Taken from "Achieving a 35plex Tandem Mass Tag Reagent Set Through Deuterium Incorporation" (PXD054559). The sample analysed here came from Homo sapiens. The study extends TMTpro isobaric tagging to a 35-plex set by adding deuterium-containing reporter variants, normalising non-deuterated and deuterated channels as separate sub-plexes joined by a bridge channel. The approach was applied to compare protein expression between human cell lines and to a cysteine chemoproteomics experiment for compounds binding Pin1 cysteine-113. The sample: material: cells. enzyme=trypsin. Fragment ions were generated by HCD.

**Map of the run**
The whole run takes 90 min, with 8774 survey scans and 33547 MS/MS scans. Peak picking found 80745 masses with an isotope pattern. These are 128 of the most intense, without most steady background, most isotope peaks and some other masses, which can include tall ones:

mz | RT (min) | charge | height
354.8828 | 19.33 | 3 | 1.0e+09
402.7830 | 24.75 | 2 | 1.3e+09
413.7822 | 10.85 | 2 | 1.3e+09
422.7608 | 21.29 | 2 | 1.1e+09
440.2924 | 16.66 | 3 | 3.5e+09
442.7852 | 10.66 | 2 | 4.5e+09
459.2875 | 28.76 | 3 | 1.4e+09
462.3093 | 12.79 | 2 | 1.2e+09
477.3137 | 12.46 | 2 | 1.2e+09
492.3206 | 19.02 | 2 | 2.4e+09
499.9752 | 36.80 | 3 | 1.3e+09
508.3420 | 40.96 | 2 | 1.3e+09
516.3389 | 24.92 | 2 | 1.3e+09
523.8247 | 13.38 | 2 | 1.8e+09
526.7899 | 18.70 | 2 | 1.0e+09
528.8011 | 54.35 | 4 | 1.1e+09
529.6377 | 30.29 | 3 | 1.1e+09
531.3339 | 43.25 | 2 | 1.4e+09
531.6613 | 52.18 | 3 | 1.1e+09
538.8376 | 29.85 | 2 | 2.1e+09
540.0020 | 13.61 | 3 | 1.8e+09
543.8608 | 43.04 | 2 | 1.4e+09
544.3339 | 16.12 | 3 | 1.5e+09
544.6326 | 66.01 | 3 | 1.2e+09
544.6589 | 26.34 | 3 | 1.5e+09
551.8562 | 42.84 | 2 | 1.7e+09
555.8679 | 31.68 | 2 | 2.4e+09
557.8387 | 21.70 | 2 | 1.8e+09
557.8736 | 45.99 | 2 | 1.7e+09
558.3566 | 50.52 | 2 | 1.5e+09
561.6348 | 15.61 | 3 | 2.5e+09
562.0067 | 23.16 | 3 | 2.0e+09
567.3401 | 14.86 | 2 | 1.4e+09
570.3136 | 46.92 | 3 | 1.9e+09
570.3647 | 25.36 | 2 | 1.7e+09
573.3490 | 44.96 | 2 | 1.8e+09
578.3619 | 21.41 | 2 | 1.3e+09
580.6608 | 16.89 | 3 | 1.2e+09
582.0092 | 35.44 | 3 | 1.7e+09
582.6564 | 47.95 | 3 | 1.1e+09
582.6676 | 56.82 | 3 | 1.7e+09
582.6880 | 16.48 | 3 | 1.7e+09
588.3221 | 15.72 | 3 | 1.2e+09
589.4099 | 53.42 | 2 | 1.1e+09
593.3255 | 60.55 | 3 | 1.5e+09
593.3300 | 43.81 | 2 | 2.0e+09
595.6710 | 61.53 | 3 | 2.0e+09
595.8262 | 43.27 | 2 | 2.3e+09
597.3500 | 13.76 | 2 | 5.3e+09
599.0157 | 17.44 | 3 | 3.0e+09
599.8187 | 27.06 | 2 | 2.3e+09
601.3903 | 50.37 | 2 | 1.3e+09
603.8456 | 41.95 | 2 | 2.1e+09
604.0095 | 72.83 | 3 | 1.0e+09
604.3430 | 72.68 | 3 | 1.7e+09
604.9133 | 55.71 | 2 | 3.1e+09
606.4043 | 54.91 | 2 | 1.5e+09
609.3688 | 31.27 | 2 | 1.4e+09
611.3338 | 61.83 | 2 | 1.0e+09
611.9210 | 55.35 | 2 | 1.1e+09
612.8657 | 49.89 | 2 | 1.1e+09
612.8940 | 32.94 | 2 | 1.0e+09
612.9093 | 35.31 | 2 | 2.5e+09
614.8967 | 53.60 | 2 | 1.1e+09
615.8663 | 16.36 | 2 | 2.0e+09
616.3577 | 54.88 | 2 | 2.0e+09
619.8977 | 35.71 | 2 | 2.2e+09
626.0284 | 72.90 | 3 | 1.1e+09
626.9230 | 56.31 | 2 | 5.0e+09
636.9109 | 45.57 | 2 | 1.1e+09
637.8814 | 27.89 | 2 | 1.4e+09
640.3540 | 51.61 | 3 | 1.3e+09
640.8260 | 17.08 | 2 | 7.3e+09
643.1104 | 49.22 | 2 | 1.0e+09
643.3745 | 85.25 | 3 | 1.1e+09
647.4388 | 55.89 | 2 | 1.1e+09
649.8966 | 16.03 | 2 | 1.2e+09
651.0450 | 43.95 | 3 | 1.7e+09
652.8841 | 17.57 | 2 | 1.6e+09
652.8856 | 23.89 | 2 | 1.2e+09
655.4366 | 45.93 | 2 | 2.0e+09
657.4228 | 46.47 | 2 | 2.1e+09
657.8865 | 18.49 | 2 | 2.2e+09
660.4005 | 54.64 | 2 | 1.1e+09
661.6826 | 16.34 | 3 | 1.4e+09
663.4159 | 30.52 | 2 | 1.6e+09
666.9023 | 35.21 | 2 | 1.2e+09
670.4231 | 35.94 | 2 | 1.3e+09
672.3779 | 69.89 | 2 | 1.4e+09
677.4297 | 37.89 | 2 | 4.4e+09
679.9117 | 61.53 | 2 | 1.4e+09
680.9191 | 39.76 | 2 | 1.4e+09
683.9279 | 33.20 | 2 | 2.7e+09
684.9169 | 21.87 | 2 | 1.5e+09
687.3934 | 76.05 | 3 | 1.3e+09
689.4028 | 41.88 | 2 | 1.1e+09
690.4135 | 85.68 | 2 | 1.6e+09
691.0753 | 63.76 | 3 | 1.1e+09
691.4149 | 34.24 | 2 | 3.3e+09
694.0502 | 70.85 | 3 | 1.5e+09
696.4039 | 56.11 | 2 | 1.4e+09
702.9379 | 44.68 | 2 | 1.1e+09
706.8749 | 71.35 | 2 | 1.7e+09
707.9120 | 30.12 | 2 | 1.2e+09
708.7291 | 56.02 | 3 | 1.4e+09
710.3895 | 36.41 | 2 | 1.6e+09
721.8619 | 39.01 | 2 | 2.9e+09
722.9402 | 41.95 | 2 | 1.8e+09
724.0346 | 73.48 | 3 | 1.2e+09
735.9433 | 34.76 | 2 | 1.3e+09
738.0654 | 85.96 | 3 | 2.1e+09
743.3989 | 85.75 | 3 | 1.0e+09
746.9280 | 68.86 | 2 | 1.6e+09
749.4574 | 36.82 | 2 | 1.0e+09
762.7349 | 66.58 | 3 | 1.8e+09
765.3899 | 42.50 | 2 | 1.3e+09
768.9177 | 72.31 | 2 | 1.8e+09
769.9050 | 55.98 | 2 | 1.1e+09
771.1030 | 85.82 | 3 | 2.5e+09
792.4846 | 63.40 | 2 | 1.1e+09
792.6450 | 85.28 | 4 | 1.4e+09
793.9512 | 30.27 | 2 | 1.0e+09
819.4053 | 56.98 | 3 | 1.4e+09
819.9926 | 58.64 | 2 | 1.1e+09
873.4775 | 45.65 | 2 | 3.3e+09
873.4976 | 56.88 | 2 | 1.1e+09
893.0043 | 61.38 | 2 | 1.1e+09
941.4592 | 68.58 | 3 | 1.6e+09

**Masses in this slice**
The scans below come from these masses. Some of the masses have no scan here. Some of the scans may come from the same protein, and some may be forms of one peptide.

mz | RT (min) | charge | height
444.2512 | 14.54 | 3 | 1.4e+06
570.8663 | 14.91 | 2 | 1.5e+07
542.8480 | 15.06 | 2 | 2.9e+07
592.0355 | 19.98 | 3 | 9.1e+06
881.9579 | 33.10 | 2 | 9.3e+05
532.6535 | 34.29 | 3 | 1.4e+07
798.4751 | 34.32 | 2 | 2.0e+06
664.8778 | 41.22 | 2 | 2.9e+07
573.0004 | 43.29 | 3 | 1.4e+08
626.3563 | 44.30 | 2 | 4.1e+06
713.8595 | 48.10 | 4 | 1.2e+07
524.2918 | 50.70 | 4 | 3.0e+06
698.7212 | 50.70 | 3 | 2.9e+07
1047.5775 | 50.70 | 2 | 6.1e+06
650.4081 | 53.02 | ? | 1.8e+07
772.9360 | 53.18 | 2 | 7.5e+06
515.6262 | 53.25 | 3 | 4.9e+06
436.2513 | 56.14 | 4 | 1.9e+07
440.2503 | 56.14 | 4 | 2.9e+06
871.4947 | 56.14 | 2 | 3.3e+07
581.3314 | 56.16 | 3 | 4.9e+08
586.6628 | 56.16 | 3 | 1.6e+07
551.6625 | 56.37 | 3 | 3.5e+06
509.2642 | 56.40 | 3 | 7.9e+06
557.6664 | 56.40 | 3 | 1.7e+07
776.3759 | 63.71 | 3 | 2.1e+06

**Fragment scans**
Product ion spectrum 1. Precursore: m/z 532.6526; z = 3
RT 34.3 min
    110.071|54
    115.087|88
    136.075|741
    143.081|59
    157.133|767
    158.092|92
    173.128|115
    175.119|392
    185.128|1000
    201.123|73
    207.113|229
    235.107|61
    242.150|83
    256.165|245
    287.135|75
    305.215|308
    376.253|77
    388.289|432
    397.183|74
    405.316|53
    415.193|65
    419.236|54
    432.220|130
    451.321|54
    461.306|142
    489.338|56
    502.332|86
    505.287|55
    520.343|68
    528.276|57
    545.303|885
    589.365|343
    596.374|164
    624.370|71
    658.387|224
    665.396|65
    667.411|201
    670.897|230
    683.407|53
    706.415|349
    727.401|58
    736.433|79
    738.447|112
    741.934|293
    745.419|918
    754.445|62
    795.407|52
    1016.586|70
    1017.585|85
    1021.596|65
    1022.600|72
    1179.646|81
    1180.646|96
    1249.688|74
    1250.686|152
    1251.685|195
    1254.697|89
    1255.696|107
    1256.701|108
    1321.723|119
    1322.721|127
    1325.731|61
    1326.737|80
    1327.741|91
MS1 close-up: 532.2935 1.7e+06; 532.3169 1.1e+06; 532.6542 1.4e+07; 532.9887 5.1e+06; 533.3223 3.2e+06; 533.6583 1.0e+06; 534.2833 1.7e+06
Fragment matches: 175.119 is y1 | 432.220 is y3 | 545.303 is y4 | 658.387 is y5 | 745.419 is y6 | 589.365 is y7++ | 670.897 is y8++ | 706.415 is y9++ | 741.934 is y10++ | 185.128 is b2 | 256.165 is b3 | 158.092 is y1-NH3 | 287.135 is y2-NH3 | 415.193 is y3-NH3 | 528.276 is y4-NH3 | 157.133 is a2 | 115.087 is internal AA-CO | 143.081 is internal AA | 173.128 is internal SI-CO | 201.123 is internal SI | 207.113 is internal AY-CO | 235.107 is internal AY | 242.150 is internal LQ | 502.332 is internal K(tmtpro)S-H2O | 520.343 is internal K(tmtpro)S | 596.374 is internal YK(tmtpro) | 665.396 is internal YK(tmtpro)S-H2O | 667.411 is internal AYK(tmtpro) | 683.407 is internal YK(tmtpro)S | 738.447 is internal AAYK(tmtpro) | 754.445 is internal AYK(tmtpro)S | 136.075 is immonium Y | 305.215 is cleaved tag
Assignment: IAAYK(tmtpro)SILQER (confident, 99%)
From: X-ray repair cross-complementing protein 5 (XRCC5, P13010)

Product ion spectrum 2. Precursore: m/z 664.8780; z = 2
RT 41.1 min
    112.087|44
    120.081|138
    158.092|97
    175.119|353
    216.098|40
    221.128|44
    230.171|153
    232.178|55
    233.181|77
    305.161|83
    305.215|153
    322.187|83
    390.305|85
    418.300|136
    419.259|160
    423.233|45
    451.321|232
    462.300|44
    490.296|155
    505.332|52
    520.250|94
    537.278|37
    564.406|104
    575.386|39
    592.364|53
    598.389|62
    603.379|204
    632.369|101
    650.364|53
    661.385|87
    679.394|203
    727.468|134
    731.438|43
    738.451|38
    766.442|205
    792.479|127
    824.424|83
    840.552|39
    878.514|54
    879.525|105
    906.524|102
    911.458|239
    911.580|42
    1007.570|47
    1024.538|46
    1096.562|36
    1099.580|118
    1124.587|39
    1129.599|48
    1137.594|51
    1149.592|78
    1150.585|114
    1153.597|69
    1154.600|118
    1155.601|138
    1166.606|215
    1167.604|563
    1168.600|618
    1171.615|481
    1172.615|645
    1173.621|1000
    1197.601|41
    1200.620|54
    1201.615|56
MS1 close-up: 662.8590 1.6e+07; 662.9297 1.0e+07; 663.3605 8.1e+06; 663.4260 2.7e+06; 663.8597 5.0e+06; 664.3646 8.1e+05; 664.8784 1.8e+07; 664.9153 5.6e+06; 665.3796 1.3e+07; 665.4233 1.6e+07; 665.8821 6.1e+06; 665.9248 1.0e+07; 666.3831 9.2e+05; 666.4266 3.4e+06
Fragment matches: 175.119 is y1 | 322.187 is y2 | 423.233 is y3 | 537.278 is y4 | 650.364 is y5 | 824.424 is y7 | 911.458 is y8 | 418.300 is b1 | 505.332 is b2 | 592.364 is b3 | 679.394 is b4 | 792.479 is b5 | 906.524 is b6 | 1007.570 is b7 | 158.092 is y1-NH3 | 305.161 is y2-NH3 | 520.250 is y4-NH3 | 661.385 is b4-H2O | 390.305 is a1 | 112.087 is immonium R-NH3 | 120.081 is immonium F | 305.215 is cleaved tag
Assignment: (tmtpro)-ISSSLNTFR (confident, 99%)
From: Tubulin-folding cofactor B (TBCB, Q99426)

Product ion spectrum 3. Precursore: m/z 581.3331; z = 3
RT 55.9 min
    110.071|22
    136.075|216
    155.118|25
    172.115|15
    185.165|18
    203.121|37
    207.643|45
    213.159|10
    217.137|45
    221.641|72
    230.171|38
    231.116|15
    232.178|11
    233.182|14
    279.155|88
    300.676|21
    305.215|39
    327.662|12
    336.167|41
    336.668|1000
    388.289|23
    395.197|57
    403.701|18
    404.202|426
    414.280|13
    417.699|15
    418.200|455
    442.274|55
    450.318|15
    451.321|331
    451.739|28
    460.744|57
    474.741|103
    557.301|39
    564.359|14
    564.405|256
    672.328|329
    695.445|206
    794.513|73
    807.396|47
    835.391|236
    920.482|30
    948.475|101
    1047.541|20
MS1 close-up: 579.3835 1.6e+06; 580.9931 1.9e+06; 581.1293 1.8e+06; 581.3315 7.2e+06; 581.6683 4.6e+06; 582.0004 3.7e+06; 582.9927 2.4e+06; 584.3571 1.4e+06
Fragment matches: 451.321 is y1 | 564.405 is y2 | 695.445 is y3 | 794.513 is y4 | 442.274 is b1 | 221.641 is b1++ | 557.301 is b2 | 279.155 is b2++ | 672.328 is b3 | 336.668 is b3++ | 835.391 is b4 | 418.200 is b4++ | 948.475 is b5 | 474.741 is b5++ | 1047.541 is b6 | 327.662 is b3-H2O++ | 414.280 is a1 | 807.396 is a4 | 920.482 is a5 | 185.165 is internal LV-CO | 203.121 is internal VM-CO | 213.159 is internal LV | 231.116 is internal VM | 110.071 is immonium H | 136.075 is immonium Y | 305.215 is cleaved tag
Assignment: (tmtpro)-HDDYLVMLK(tmtpro) (confident, 99%)
From: RNA transcription, translation and transport factor protein (RTRAF, Q9Y224)

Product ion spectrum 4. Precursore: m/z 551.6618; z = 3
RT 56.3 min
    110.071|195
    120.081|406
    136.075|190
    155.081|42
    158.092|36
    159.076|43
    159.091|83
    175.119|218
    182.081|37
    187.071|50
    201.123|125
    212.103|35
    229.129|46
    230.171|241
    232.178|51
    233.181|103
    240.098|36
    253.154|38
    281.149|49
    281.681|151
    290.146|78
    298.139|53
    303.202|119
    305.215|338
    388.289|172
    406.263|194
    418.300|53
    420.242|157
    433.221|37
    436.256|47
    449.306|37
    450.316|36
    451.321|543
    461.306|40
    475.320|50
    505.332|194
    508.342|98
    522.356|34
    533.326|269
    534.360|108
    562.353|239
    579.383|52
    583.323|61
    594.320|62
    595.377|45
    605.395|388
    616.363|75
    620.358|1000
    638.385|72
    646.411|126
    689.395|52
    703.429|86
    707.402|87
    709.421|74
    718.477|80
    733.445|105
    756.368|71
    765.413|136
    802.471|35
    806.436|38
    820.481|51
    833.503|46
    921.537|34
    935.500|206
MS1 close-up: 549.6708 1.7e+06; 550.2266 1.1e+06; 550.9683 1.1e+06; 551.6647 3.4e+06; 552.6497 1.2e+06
Fragment matches: 451.321 is y1 | 534.360 is y2 | 605.395 is y3 | 303.202 is y3++ | 718.477 is y4 | 833.503 is y5 | 406.263 is b1 | 505.332 is b2 | 620.358 is b3 | 733.445 is b4 | 820.481 is b5 | 935.500 is b6 | 802.471 is b5-H2O | 305.215 is cleaved tag
Assignment: (tmtpro)-TVDISDLAT(-h2o)K(tmtpro) (fairly confident, 90%)
From: Histone-lysine N-methyltransferase SETD2 (SETD2, Q9BYW2)

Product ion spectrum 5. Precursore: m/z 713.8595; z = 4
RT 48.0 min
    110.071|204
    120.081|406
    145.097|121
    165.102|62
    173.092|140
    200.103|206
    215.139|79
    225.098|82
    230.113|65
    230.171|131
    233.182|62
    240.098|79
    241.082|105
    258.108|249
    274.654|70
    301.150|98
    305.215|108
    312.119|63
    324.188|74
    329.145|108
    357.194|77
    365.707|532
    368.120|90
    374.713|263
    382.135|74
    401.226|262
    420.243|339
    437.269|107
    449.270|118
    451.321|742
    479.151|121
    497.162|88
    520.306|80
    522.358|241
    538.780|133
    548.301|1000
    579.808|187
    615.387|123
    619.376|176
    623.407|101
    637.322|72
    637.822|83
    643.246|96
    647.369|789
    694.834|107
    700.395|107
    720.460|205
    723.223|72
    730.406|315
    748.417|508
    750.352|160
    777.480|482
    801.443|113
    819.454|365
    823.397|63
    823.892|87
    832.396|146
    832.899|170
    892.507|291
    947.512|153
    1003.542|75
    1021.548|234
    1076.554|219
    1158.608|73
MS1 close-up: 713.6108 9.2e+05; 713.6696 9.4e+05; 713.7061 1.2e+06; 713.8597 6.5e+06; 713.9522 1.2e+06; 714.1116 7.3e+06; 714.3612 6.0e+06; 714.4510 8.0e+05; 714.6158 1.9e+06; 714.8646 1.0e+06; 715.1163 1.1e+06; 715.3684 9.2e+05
Fragment matches: 451.321 is y1 | 522.358 is y2 | 623.407 is y3 | 720.460 is y4 | 777.480 is y5 | 892.507 is y6 | 1021.548 is y7 | 1158.608 is y8 | 579.808 is y8++ | 637.322 is y9++ | 694.834 is y10++ | 832.396 is y12++ | 420.243 is b1 | 548.301 is b2 | 647.369 is b3 | 748.417 is b4 | 819.454 is b5 | 947.512 is b6 | 1076.554 is b7 | 1003.542 is y7-H2O | 750.352 is y11-NH3++ | 823.397 is y12-H2O++ | 823.892 is y12-NH3++ | 730.406 is b4-H2O | 801.443 is b5-H2O | 520.306 is a2 | 619.376 is a3 | 145.097 is internal TA-CO | 173.092 is internal TA | 200.103 is internal AQ | 230.113 is internal QE-CO | 240.098 is internal QE-H2O | 258.108 is internal QE | 301.150 is internal TAQ | 329.145 is internal AQE | 368.120 is internal DN(deam)H | 382.135 is internal N(deam)HE | 497.162 is internal DN(deam)HE | 110.071 is immonium H | 120.081 is immonium F | 305.215 is cleaved tag | 637.822 is y9++ 13C | 832.899 is y12++ 13C
Assignment: (tmtpro)-DQVTAQEIFQDN(deam)HEDGPTAK(tmtpro) (confident, 98%)
From: X-ray repair cross-complementing protein 5 (XRCC5, P13010)

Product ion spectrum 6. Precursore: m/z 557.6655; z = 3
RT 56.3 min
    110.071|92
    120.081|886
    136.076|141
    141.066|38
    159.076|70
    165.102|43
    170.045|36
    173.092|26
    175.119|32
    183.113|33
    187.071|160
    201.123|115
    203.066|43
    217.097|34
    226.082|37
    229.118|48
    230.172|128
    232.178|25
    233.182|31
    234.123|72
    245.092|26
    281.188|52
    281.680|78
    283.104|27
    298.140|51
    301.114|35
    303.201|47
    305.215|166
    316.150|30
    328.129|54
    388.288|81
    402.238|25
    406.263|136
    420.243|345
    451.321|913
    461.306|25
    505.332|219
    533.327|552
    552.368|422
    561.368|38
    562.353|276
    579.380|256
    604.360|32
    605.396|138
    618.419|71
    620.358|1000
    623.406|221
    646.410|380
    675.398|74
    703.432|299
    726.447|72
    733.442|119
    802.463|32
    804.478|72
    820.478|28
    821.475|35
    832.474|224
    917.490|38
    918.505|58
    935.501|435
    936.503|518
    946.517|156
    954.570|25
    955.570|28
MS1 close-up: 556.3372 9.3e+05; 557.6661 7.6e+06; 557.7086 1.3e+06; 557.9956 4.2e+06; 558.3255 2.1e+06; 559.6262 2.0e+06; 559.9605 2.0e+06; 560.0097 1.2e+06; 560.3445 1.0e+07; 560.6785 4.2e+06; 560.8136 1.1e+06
Against scan 4, this peptide measures about 18.01 Da heavier. The peaks in common include that scan's b1, b2, b3, b4, b5, b6 and y1. Shifted by that mass: scan 4's y2 to 552.368, y3 to 623.406.
Fragment matches: 451.321 is y1 | 552.368 is y2 | 623.406 is y3 | 406.263 is b1 | 505.332 is b2 | 620.358 is b3 | 733.442 is b4 | 820.478 is b5 | 935.501 is b6 | 605.396 is y3-H2O | 303.201 is y3-H2O++ | 802.463 is b5-H2O | 917.490 is b6-H2O | 298.140 is internal DIS-H2O | 316.150 is internal DIS | 305.215 is cleaved tag
Assignment: (tmtpro)-TVDISDLATK(tmtpro) (confident, 99%)
From: Histone-lysine N-methyltransferase SETD2 (SETD2, Q9BYW2)
Looks chimeric with: (tmtpro)-DLLGENFQK(tmtpro) (3+), giving 533.327 is b2 | 579.380 is y2 | 646.410 is b3 | 703.432 is b4 | 726.447 is y3 | 832.474 is b5 | 946.517 is b6

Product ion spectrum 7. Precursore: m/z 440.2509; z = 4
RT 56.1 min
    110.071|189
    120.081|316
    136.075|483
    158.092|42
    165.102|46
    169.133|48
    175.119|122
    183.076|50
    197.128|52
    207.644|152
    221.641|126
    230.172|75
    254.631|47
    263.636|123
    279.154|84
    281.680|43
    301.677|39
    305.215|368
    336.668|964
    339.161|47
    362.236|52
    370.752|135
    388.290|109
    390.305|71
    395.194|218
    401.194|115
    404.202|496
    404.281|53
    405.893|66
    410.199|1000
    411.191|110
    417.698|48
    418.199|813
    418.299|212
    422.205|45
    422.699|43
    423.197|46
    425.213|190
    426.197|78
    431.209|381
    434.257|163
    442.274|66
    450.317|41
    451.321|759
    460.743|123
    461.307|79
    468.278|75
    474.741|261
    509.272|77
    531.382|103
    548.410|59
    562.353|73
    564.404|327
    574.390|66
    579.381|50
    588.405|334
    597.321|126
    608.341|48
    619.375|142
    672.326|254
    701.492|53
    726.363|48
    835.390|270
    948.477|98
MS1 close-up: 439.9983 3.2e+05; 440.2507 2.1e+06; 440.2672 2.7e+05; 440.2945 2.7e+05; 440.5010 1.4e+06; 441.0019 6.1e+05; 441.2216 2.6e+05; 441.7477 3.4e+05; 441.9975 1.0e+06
Relative to scan 3, this peptide measures about 16.00 Da heavier. Shared peaks include that scan's b3, b3++, b4, b4++, b5, b5++, y1 and y2.
Fragment matches: 451.321 is y1 | 564.404 is y2 | 442.274 is b1 | 221.641 is b1++ | 279.154 is b2++ | 672.326 is b3 | 336.668 is b3++ | 835.390 is b4 | 418.199 is b4++ | 948.477 is b5 | 474.741 is b5++ | 110.071 is immonium H | 136.075 is immonium Y | 305.215 is cleaved tag
Assignment: (tmtpro)-HDDYLVM(ox)LK(tmtpro) (confident, 99%)
From: RNA transcription, translation and transport factor protein (RTRAF, Q9Y224)

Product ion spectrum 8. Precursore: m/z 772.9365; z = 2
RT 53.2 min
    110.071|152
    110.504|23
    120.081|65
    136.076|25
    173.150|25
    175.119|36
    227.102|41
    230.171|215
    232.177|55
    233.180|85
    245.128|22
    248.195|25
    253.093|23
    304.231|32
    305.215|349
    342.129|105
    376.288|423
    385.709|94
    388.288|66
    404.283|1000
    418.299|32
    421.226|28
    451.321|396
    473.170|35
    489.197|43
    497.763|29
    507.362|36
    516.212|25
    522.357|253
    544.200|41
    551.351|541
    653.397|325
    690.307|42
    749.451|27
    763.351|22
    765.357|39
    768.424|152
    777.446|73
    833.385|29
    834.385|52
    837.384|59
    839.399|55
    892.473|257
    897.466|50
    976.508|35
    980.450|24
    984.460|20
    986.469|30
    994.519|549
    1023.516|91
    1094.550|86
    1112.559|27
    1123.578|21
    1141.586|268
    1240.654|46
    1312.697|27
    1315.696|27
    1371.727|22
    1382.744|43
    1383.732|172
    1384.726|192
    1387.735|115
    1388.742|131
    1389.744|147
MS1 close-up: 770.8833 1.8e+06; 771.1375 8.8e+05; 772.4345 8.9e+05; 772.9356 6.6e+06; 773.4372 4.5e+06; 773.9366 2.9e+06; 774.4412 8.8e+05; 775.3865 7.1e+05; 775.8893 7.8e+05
Fragment matches: 451.321 is y1 | 522.357 is y2 | 653.397 is y3 | 768.424 is y4 | 897.466 is y5 | 994.519 is y6 | 497.763 is y6++ | 1141.586 is y7 | 404.283 is b1 | 551.351 is b2 | 777.446 is b4 | 892.473 is b5 | 1023.516 is b6 | 1094.550 is b7 | 976.508 is y6-H2O | 1123.578 is y7-H2O | 376.288 is a1 | 749.451 is a4 | 227.102 is internal PE | 245.128 is internal FP | 342.129 is internal PED | 473.170 is internal PEDM | 489.197 is internal FPED | 120.081 is immonium F | 305.215 is cleaved tag
Assignment: (tmtpro)-VFPEDMAK(tmtpro) (confident, 99%)
From: Mediator of RNA polymerase II transcription subunit 10 (MED10, Q9BTT4)

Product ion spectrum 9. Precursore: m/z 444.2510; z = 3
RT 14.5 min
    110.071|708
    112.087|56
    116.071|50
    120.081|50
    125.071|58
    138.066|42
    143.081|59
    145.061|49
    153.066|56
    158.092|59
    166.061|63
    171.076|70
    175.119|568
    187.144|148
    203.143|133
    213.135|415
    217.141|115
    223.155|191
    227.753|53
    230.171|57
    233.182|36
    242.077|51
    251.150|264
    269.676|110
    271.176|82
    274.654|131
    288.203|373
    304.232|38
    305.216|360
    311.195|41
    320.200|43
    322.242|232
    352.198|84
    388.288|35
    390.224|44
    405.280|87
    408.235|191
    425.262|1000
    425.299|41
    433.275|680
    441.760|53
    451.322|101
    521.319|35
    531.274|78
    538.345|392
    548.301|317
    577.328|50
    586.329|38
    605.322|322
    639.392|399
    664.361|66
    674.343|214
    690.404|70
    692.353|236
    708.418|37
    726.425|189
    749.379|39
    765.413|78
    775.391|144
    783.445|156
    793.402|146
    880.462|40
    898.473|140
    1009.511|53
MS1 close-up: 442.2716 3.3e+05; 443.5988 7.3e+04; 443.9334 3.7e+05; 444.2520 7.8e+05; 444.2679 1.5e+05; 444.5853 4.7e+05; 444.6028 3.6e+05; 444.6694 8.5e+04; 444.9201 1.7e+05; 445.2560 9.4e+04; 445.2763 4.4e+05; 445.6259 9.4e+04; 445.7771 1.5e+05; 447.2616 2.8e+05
Fragment matches: 175.119 is y1 | 288.203 is y2 | 425.262 is y3 | 213.135 is y3++ | 538.345 is y4 | 269.676 is y4++ | 639.392 is y5 | 320.200 is y5++ | 726.425 is y6 | 783.445 is y7 | 898.473 is y8 | 433.275 is b1 | 548.301 is b2 | 605.322 is b3 | 692.353 is b4 | 793.402 is b5 | 158.092 is y1-NH3 | 271.176 is y2-NH3 | 408.235 is y3-NH3 | 521.319 is y4-NH3 | 311.195 is y5-H2O++ | 708.418 is y6-H2O | 880.462 is y8-H2O | 531.274 is b2-NH3 | 674.343 is b4-H2O | 775.391 is b5-H2O | 405.280 is a1 | 577.328 is a3 | 664.361 is a4 | 145.061 is internal GS | 223.155 is internal IH-CO | 251.150 is internal IH | 352.198 is internal TIH | 110.071 is immonium H | 112.087 is immonium R-NH3 | 305.216 is cleaved tag
Assignment: (tmtpro)-QDGSTIHIR (confident, 99%)
From: Large ribosomal subunit protein mL55 (MRPL55, Q7Z7F7)

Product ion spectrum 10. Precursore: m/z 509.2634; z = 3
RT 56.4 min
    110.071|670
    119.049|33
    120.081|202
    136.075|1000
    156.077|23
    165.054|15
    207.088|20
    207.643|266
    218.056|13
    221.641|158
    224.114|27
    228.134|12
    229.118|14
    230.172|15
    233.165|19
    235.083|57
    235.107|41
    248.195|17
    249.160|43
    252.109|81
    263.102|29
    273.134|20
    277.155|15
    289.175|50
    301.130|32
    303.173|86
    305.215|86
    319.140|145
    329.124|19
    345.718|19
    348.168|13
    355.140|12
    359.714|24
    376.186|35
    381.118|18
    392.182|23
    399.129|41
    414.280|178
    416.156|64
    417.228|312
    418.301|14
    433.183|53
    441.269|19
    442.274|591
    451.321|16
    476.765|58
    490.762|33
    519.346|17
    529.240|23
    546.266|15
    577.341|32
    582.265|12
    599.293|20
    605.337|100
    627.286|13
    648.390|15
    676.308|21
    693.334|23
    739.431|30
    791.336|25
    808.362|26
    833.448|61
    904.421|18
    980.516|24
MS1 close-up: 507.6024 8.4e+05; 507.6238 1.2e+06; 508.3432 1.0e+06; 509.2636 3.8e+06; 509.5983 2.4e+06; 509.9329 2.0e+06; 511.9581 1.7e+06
Fragment matches: 808.362 is y6 | 442.274 is b1 | 221.641 is b1++ | 605.337 is b2 | 303.173 is b2++ | 359.714 is b3++ | 791.336 is y6-NH3 | 904.421 is y7-NH3 | 414.280 is a1 | 577.341 is a2 | 249.160 is internal YI-CO | 277.155 is internal YI | 110.071 is immonium H | 136.075 is immonium Y | 305.215 is cleaved tag
Assignment: (tmtpro)-HYIQTM(ox)QER (leaning, 70%)
From: Rho guanine nucleotide exchange factor 12 (ARHGEF12, Q9NZN5), if the peptide is right

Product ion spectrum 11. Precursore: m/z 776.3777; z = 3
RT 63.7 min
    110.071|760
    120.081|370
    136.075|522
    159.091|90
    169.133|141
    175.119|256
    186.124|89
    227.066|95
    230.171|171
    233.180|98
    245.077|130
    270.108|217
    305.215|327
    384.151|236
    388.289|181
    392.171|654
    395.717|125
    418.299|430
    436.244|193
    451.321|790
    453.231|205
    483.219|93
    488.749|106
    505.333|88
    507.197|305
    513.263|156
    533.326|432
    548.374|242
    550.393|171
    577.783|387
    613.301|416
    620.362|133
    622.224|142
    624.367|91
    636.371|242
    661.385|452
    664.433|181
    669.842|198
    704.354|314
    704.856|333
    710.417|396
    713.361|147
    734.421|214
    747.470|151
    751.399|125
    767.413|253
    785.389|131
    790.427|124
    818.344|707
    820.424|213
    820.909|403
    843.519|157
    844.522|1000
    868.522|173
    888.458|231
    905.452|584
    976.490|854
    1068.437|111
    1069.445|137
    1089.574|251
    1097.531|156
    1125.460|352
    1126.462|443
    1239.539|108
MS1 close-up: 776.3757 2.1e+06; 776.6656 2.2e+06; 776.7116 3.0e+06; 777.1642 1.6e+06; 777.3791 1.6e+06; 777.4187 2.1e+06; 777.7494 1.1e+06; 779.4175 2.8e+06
Fragment matches: 175.119 is y1 | 392.171 is y3 | 507.197 is y4 | 622.224 is y5 | 818.344 is y7 | 1068.437 is y9 | 1125.460 is y10 | 418.299 is b1 | 533.326 is b2 | 661.385 is b3 | 790.427 is b4 | 905.452 is b5 | 976.490 is b6 | 1089.574 is b7 | 505.333 is a2 | 136.075 is immonium Y | 305.215 is cleaved tag | 1069.445 is y9 13C | 1126.462 is y10 13C
Assignment: (tmtpro)-LDQEDALLGSYPVDDGC(cam)R (confident, 99%)
From: Tubulin-folding cofactor B (TBCB, Q99426)

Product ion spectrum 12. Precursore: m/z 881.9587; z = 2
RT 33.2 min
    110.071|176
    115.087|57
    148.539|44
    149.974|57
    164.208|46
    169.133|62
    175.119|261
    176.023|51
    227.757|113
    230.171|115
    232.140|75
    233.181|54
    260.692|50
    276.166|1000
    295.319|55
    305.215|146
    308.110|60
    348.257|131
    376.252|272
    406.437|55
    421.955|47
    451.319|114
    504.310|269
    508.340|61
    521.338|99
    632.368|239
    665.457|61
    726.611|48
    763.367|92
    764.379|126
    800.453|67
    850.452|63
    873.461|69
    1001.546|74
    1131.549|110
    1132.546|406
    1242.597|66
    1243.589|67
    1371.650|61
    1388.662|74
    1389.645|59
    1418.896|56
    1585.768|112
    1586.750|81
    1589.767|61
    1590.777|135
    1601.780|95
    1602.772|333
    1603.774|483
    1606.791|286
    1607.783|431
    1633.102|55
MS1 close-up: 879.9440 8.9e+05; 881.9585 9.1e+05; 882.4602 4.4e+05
Fragment matches: 175.119 is y1 | 276.166 is y2 | 1131.549 is y10 | 376.252 is b1 | 504.310 is b2 | 632.368 is b3 | 800.453 is b5 | 348.257 is a1 | 305.215 is cleaved tag
Assignment: (tmtpro)-AQQPAAELMQDTR (confident, 99%)
From: Tripartite motif-containing protein 26 (TRIM26, Q12899)

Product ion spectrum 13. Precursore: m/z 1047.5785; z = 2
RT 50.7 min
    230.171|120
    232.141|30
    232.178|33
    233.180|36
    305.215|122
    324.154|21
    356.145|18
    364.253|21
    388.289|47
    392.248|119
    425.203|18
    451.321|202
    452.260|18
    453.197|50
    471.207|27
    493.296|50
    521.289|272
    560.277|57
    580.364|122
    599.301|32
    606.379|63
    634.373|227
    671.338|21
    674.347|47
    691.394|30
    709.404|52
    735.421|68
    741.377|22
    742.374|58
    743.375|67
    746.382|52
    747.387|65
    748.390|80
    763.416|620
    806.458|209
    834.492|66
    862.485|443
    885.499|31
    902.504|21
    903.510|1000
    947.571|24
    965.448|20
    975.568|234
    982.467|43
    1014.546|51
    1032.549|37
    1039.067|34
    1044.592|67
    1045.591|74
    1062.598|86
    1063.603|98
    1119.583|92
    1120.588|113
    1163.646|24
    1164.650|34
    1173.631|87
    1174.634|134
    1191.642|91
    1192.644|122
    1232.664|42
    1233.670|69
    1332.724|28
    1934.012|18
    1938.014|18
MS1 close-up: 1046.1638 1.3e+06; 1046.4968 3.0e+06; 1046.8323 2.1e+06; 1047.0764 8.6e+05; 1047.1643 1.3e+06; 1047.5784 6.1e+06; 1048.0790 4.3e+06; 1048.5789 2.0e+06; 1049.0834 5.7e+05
Fragment matches: 451.321 is y1 | 580.364 is y2 | 709.404 is y3 | 806.458 is y4 | 903.510 is y5 | 1032.549 is y6 | 1119.583 is y7 | 1232.664 is y8 | 392.248 is b1 | 521.289 is b2 | 634.373 is b3 | 763.416 is b4 | 862.485 is b5 | 975.568 is b6 | 1062.598 is b7 | 1191.642 is b8 | 691.394 is y3-H2O | 885.499 is y5-H2O | 1014.546 is y6-H2O | 1044.592 is b7-H2O | 1173.631 is b8-H2O | 364.253 is a1 | 493.296 is a2 | 606.379 is a3 | 735.421 is a4 | 834.492 is a5 | 947.571 is a6 | 1163.646 is a8 | 1039.067 is precursor-NH3++ | 324.154 is internal EPP | 356.145 is internal PEE | 453.197 is internal EPPE | 305.215 is cleaved tag | 1045.591 is b7-H2O 13C | 1063.603 is b7 13C | 1120.588 is y7 13C | 1164.650 is a8 13C | 1192.644 is b8 13C
Assignment: (tmtpro)-SEIEVISEPPEEK(tmtpro) (confident, 99%)
From: SLIT-ROBO Rho GTPase-activating protein 2 (SRGAP2, O75044)

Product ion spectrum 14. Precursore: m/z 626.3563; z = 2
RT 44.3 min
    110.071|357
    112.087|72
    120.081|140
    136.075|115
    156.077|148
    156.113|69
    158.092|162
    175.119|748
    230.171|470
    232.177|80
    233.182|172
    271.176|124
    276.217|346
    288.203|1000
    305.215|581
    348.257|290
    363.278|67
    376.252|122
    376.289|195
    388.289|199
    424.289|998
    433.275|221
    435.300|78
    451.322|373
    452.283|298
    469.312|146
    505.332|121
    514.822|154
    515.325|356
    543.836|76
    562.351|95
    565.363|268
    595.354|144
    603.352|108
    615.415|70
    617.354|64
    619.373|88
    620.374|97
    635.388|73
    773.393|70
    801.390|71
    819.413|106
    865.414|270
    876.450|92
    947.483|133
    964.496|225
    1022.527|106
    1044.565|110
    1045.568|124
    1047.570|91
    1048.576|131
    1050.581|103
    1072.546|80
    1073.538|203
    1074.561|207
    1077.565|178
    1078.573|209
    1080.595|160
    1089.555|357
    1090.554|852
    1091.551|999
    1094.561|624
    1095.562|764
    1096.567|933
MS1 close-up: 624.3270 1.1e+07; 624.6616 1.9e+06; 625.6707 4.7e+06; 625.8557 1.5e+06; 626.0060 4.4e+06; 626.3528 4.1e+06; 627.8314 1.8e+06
Fragment matches: -
Assignment: unassigned

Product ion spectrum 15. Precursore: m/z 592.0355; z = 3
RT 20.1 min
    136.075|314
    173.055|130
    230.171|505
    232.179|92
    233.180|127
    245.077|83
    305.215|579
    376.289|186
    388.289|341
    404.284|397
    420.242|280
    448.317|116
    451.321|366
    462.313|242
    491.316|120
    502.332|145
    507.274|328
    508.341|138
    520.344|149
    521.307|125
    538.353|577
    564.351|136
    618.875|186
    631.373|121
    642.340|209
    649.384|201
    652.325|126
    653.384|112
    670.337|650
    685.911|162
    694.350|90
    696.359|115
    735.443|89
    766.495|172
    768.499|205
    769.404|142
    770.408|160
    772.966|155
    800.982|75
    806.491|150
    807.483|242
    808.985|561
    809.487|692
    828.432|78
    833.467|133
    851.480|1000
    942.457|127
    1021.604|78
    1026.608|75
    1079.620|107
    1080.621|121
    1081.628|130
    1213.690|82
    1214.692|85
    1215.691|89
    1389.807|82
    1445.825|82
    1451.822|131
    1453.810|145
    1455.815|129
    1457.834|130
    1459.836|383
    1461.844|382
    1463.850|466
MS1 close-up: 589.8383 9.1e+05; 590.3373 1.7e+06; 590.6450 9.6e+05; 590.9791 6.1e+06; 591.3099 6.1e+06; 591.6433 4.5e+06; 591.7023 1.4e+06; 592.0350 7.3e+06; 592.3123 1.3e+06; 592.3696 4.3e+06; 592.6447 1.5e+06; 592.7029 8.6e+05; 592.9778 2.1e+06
Fragment matches: 451.321 is y1 | 538.353 is y2 | 653.384 is y3 | 851.480 is y5 | 685.911 is y7++ | 404.284 is b1 | 491.316 is b2 | 462.313 is b3++ | 618.875 is b6++ | 520.344 is y2-H2O | 833.467 is y5-H2O | 376.289 is a1 | 305.215 is cleaved tag
Assignment: (tmtpro)-VSK(tmtpro)PTDSK(tmtpro) (confident, 99%)
From: Aspartate--tRNA ligase, mitochondrial (DARS2, Q6PI48)

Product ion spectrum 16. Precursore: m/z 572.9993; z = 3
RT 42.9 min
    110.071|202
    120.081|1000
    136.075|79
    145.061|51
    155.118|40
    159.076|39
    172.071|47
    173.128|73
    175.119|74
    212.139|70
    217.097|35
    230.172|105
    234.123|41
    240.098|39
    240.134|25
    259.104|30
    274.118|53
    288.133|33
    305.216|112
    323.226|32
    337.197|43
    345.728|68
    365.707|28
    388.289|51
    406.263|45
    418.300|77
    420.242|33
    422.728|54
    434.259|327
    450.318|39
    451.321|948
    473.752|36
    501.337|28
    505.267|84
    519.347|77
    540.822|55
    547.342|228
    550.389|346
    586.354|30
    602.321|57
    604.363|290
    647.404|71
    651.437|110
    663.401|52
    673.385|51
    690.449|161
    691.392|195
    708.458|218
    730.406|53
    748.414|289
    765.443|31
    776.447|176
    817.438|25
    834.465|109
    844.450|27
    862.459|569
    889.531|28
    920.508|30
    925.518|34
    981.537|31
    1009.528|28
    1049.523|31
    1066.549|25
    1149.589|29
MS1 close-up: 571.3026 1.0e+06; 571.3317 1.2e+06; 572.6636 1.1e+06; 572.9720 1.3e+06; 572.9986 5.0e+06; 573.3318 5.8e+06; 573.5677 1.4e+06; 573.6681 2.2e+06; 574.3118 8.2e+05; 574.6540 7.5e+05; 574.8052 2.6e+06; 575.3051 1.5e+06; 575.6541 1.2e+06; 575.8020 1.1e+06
Fragment matches: 451.321 is y1 | 550.389 is y2 | 651.437 is y3 | 708.458 is y4 | 434.259 is b1 | 547.342 is b2 | 604.363 is b3 | 691.392 is b4 | 748.414 is b5 | 862.459 is b6 | 1009.528 is b7 | 1066.549 is b8 | 690.449 is y4-H2O | 345.728 is y4-H2O++ | 586.354 is b3-H2O | 673.385 is b4-H2O | 730.406 is b5-H2O | 844.450 is b6-H2O | 1049.523 is b8-NH3 | 1149.589 is b9-H2O | 406.263 is a1 | 519.347 is a2 | 663.401 is a4 | 834.465 is a6 | 981.537 is a7 | 145.061 is internal GS | 159.076 is internal GT | 172.071 is internal GN | 259.104 is internal SGN | 120.081 is immonium F | 305.216 is cleaved tag
Assignment: (tmtpro)-ELGSGNFGTVK(tmtpro) (confident, 99%)
From: Tyrosine-protein kinase SYK (SYK, P43405)

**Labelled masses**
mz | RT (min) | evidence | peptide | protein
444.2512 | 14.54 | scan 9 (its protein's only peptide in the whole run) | (tmtpro)-QDGSTIHIR | MRPL55 (rests on one peptide)
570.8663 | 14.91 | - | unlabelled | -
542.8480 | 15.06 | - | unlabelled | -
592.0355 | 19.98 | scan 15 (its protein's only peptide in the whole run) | (tmtpro)-VSK(tmtpro)PTDSK(tmtpro) | DARS2 (rests on one peptide)
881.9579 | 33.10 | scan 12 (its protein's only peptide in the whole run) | (tmtpro)-AQQPAAELMQDTR | TRIM26 (rests on one peptide)
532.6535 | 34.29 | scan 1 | IAAYK(tmtpro)SILQER | XRCC5
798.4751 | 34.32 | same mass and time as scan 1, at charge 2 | IAAYK(tmtpro)SILQER | XRCC5
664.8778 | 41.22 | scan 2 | (tmtpro)-ISSSLNTFR | TBCB
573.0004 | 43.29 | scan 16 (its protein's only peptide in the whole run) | (tmtpro)-ELGSGNFGTVK(tmtpro) | SYK (rests on one peptide)
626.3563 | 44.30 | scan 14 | unlabelled | -
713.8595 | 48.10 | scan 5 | (tmtpro)-DQVTAQEIFQDN(deam)HEDGPTAK(tmtpro) | XRCC5
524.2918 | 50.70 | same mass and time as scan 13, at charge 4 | (tmtpro)-SEIEVISEPPEEK(tmtpro) | SRGAP2
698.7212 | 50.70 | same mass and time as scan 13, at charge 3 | (tmtpro)-SEIEVISEPPEEK(tmtpro) | SRGAP2
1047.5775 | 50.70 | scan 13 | (tmtpro)-SEIEVISEPPEEK(tmtpro) | SRGAP2
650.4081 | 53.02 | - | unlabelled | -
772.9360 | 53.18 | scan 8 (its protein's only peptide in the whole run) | (tmtpro)-VFPEDMAK(tmtpro) | MED10 (rests on one peptide)
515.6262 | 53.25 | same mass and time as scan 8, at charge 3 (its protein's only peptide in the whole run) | (tmtpro)-VFPEDMAK(tmtpro) | MED10 (rests on one peptide)
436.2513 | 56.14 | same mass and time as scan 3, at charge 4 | (tmtpro)-HDDYLVMLK(tmtpro) | RTRAF
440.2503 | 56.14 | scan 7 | (tmtpro)-HDDYLVM(ox)LK(tmtpro) | RTRAF
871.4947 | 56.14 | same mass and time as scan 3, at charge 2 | (tmtpro)-HDDYLVMLK(tmtpro) | RTRAF
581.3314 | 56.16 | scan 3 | (tmtpro)-HDDYLVMLK(tmtpro) | RTRAF
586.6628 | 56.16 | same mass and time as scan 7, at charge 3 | (tmtpro)-HDDYLVM(ox)LK(tmtpro) | RTRAF
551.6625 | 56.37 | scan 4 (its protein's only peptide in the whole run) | (tmtpro)-TVDISDLAT(-h2o)K(tmtpro) | SETD2 (rests on one peptide)
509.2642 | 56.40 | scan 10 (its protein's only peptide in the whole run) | (tmtpro)-HYIQTM(ox)QER (uncertain) | ARHGEF12, if the peptide is right (rests on one peptide)
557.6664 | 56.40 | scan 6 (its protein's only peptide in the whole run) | (tmtpro)-TVDISDLATK(tmtpro) | SETD2 (rests on one peptide)
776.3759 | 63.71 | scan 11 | (tmtpro)-LDQEDALLGSYPVDDGC(cam)R | TBCB

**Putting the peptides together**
- Scans 1 and 5: 2 peptides of X-ray repair cross-complementing protein 5 (XRCC5, P13010). These scans cover residues 261-271 and 546-565 of its 732 residues.
- Scans 2 and 11: 2 peptides of Tubulin-folding cofactor B (TBCB, Q99426). These scans cover residues 15-23 and 67-84 of its 244 residues.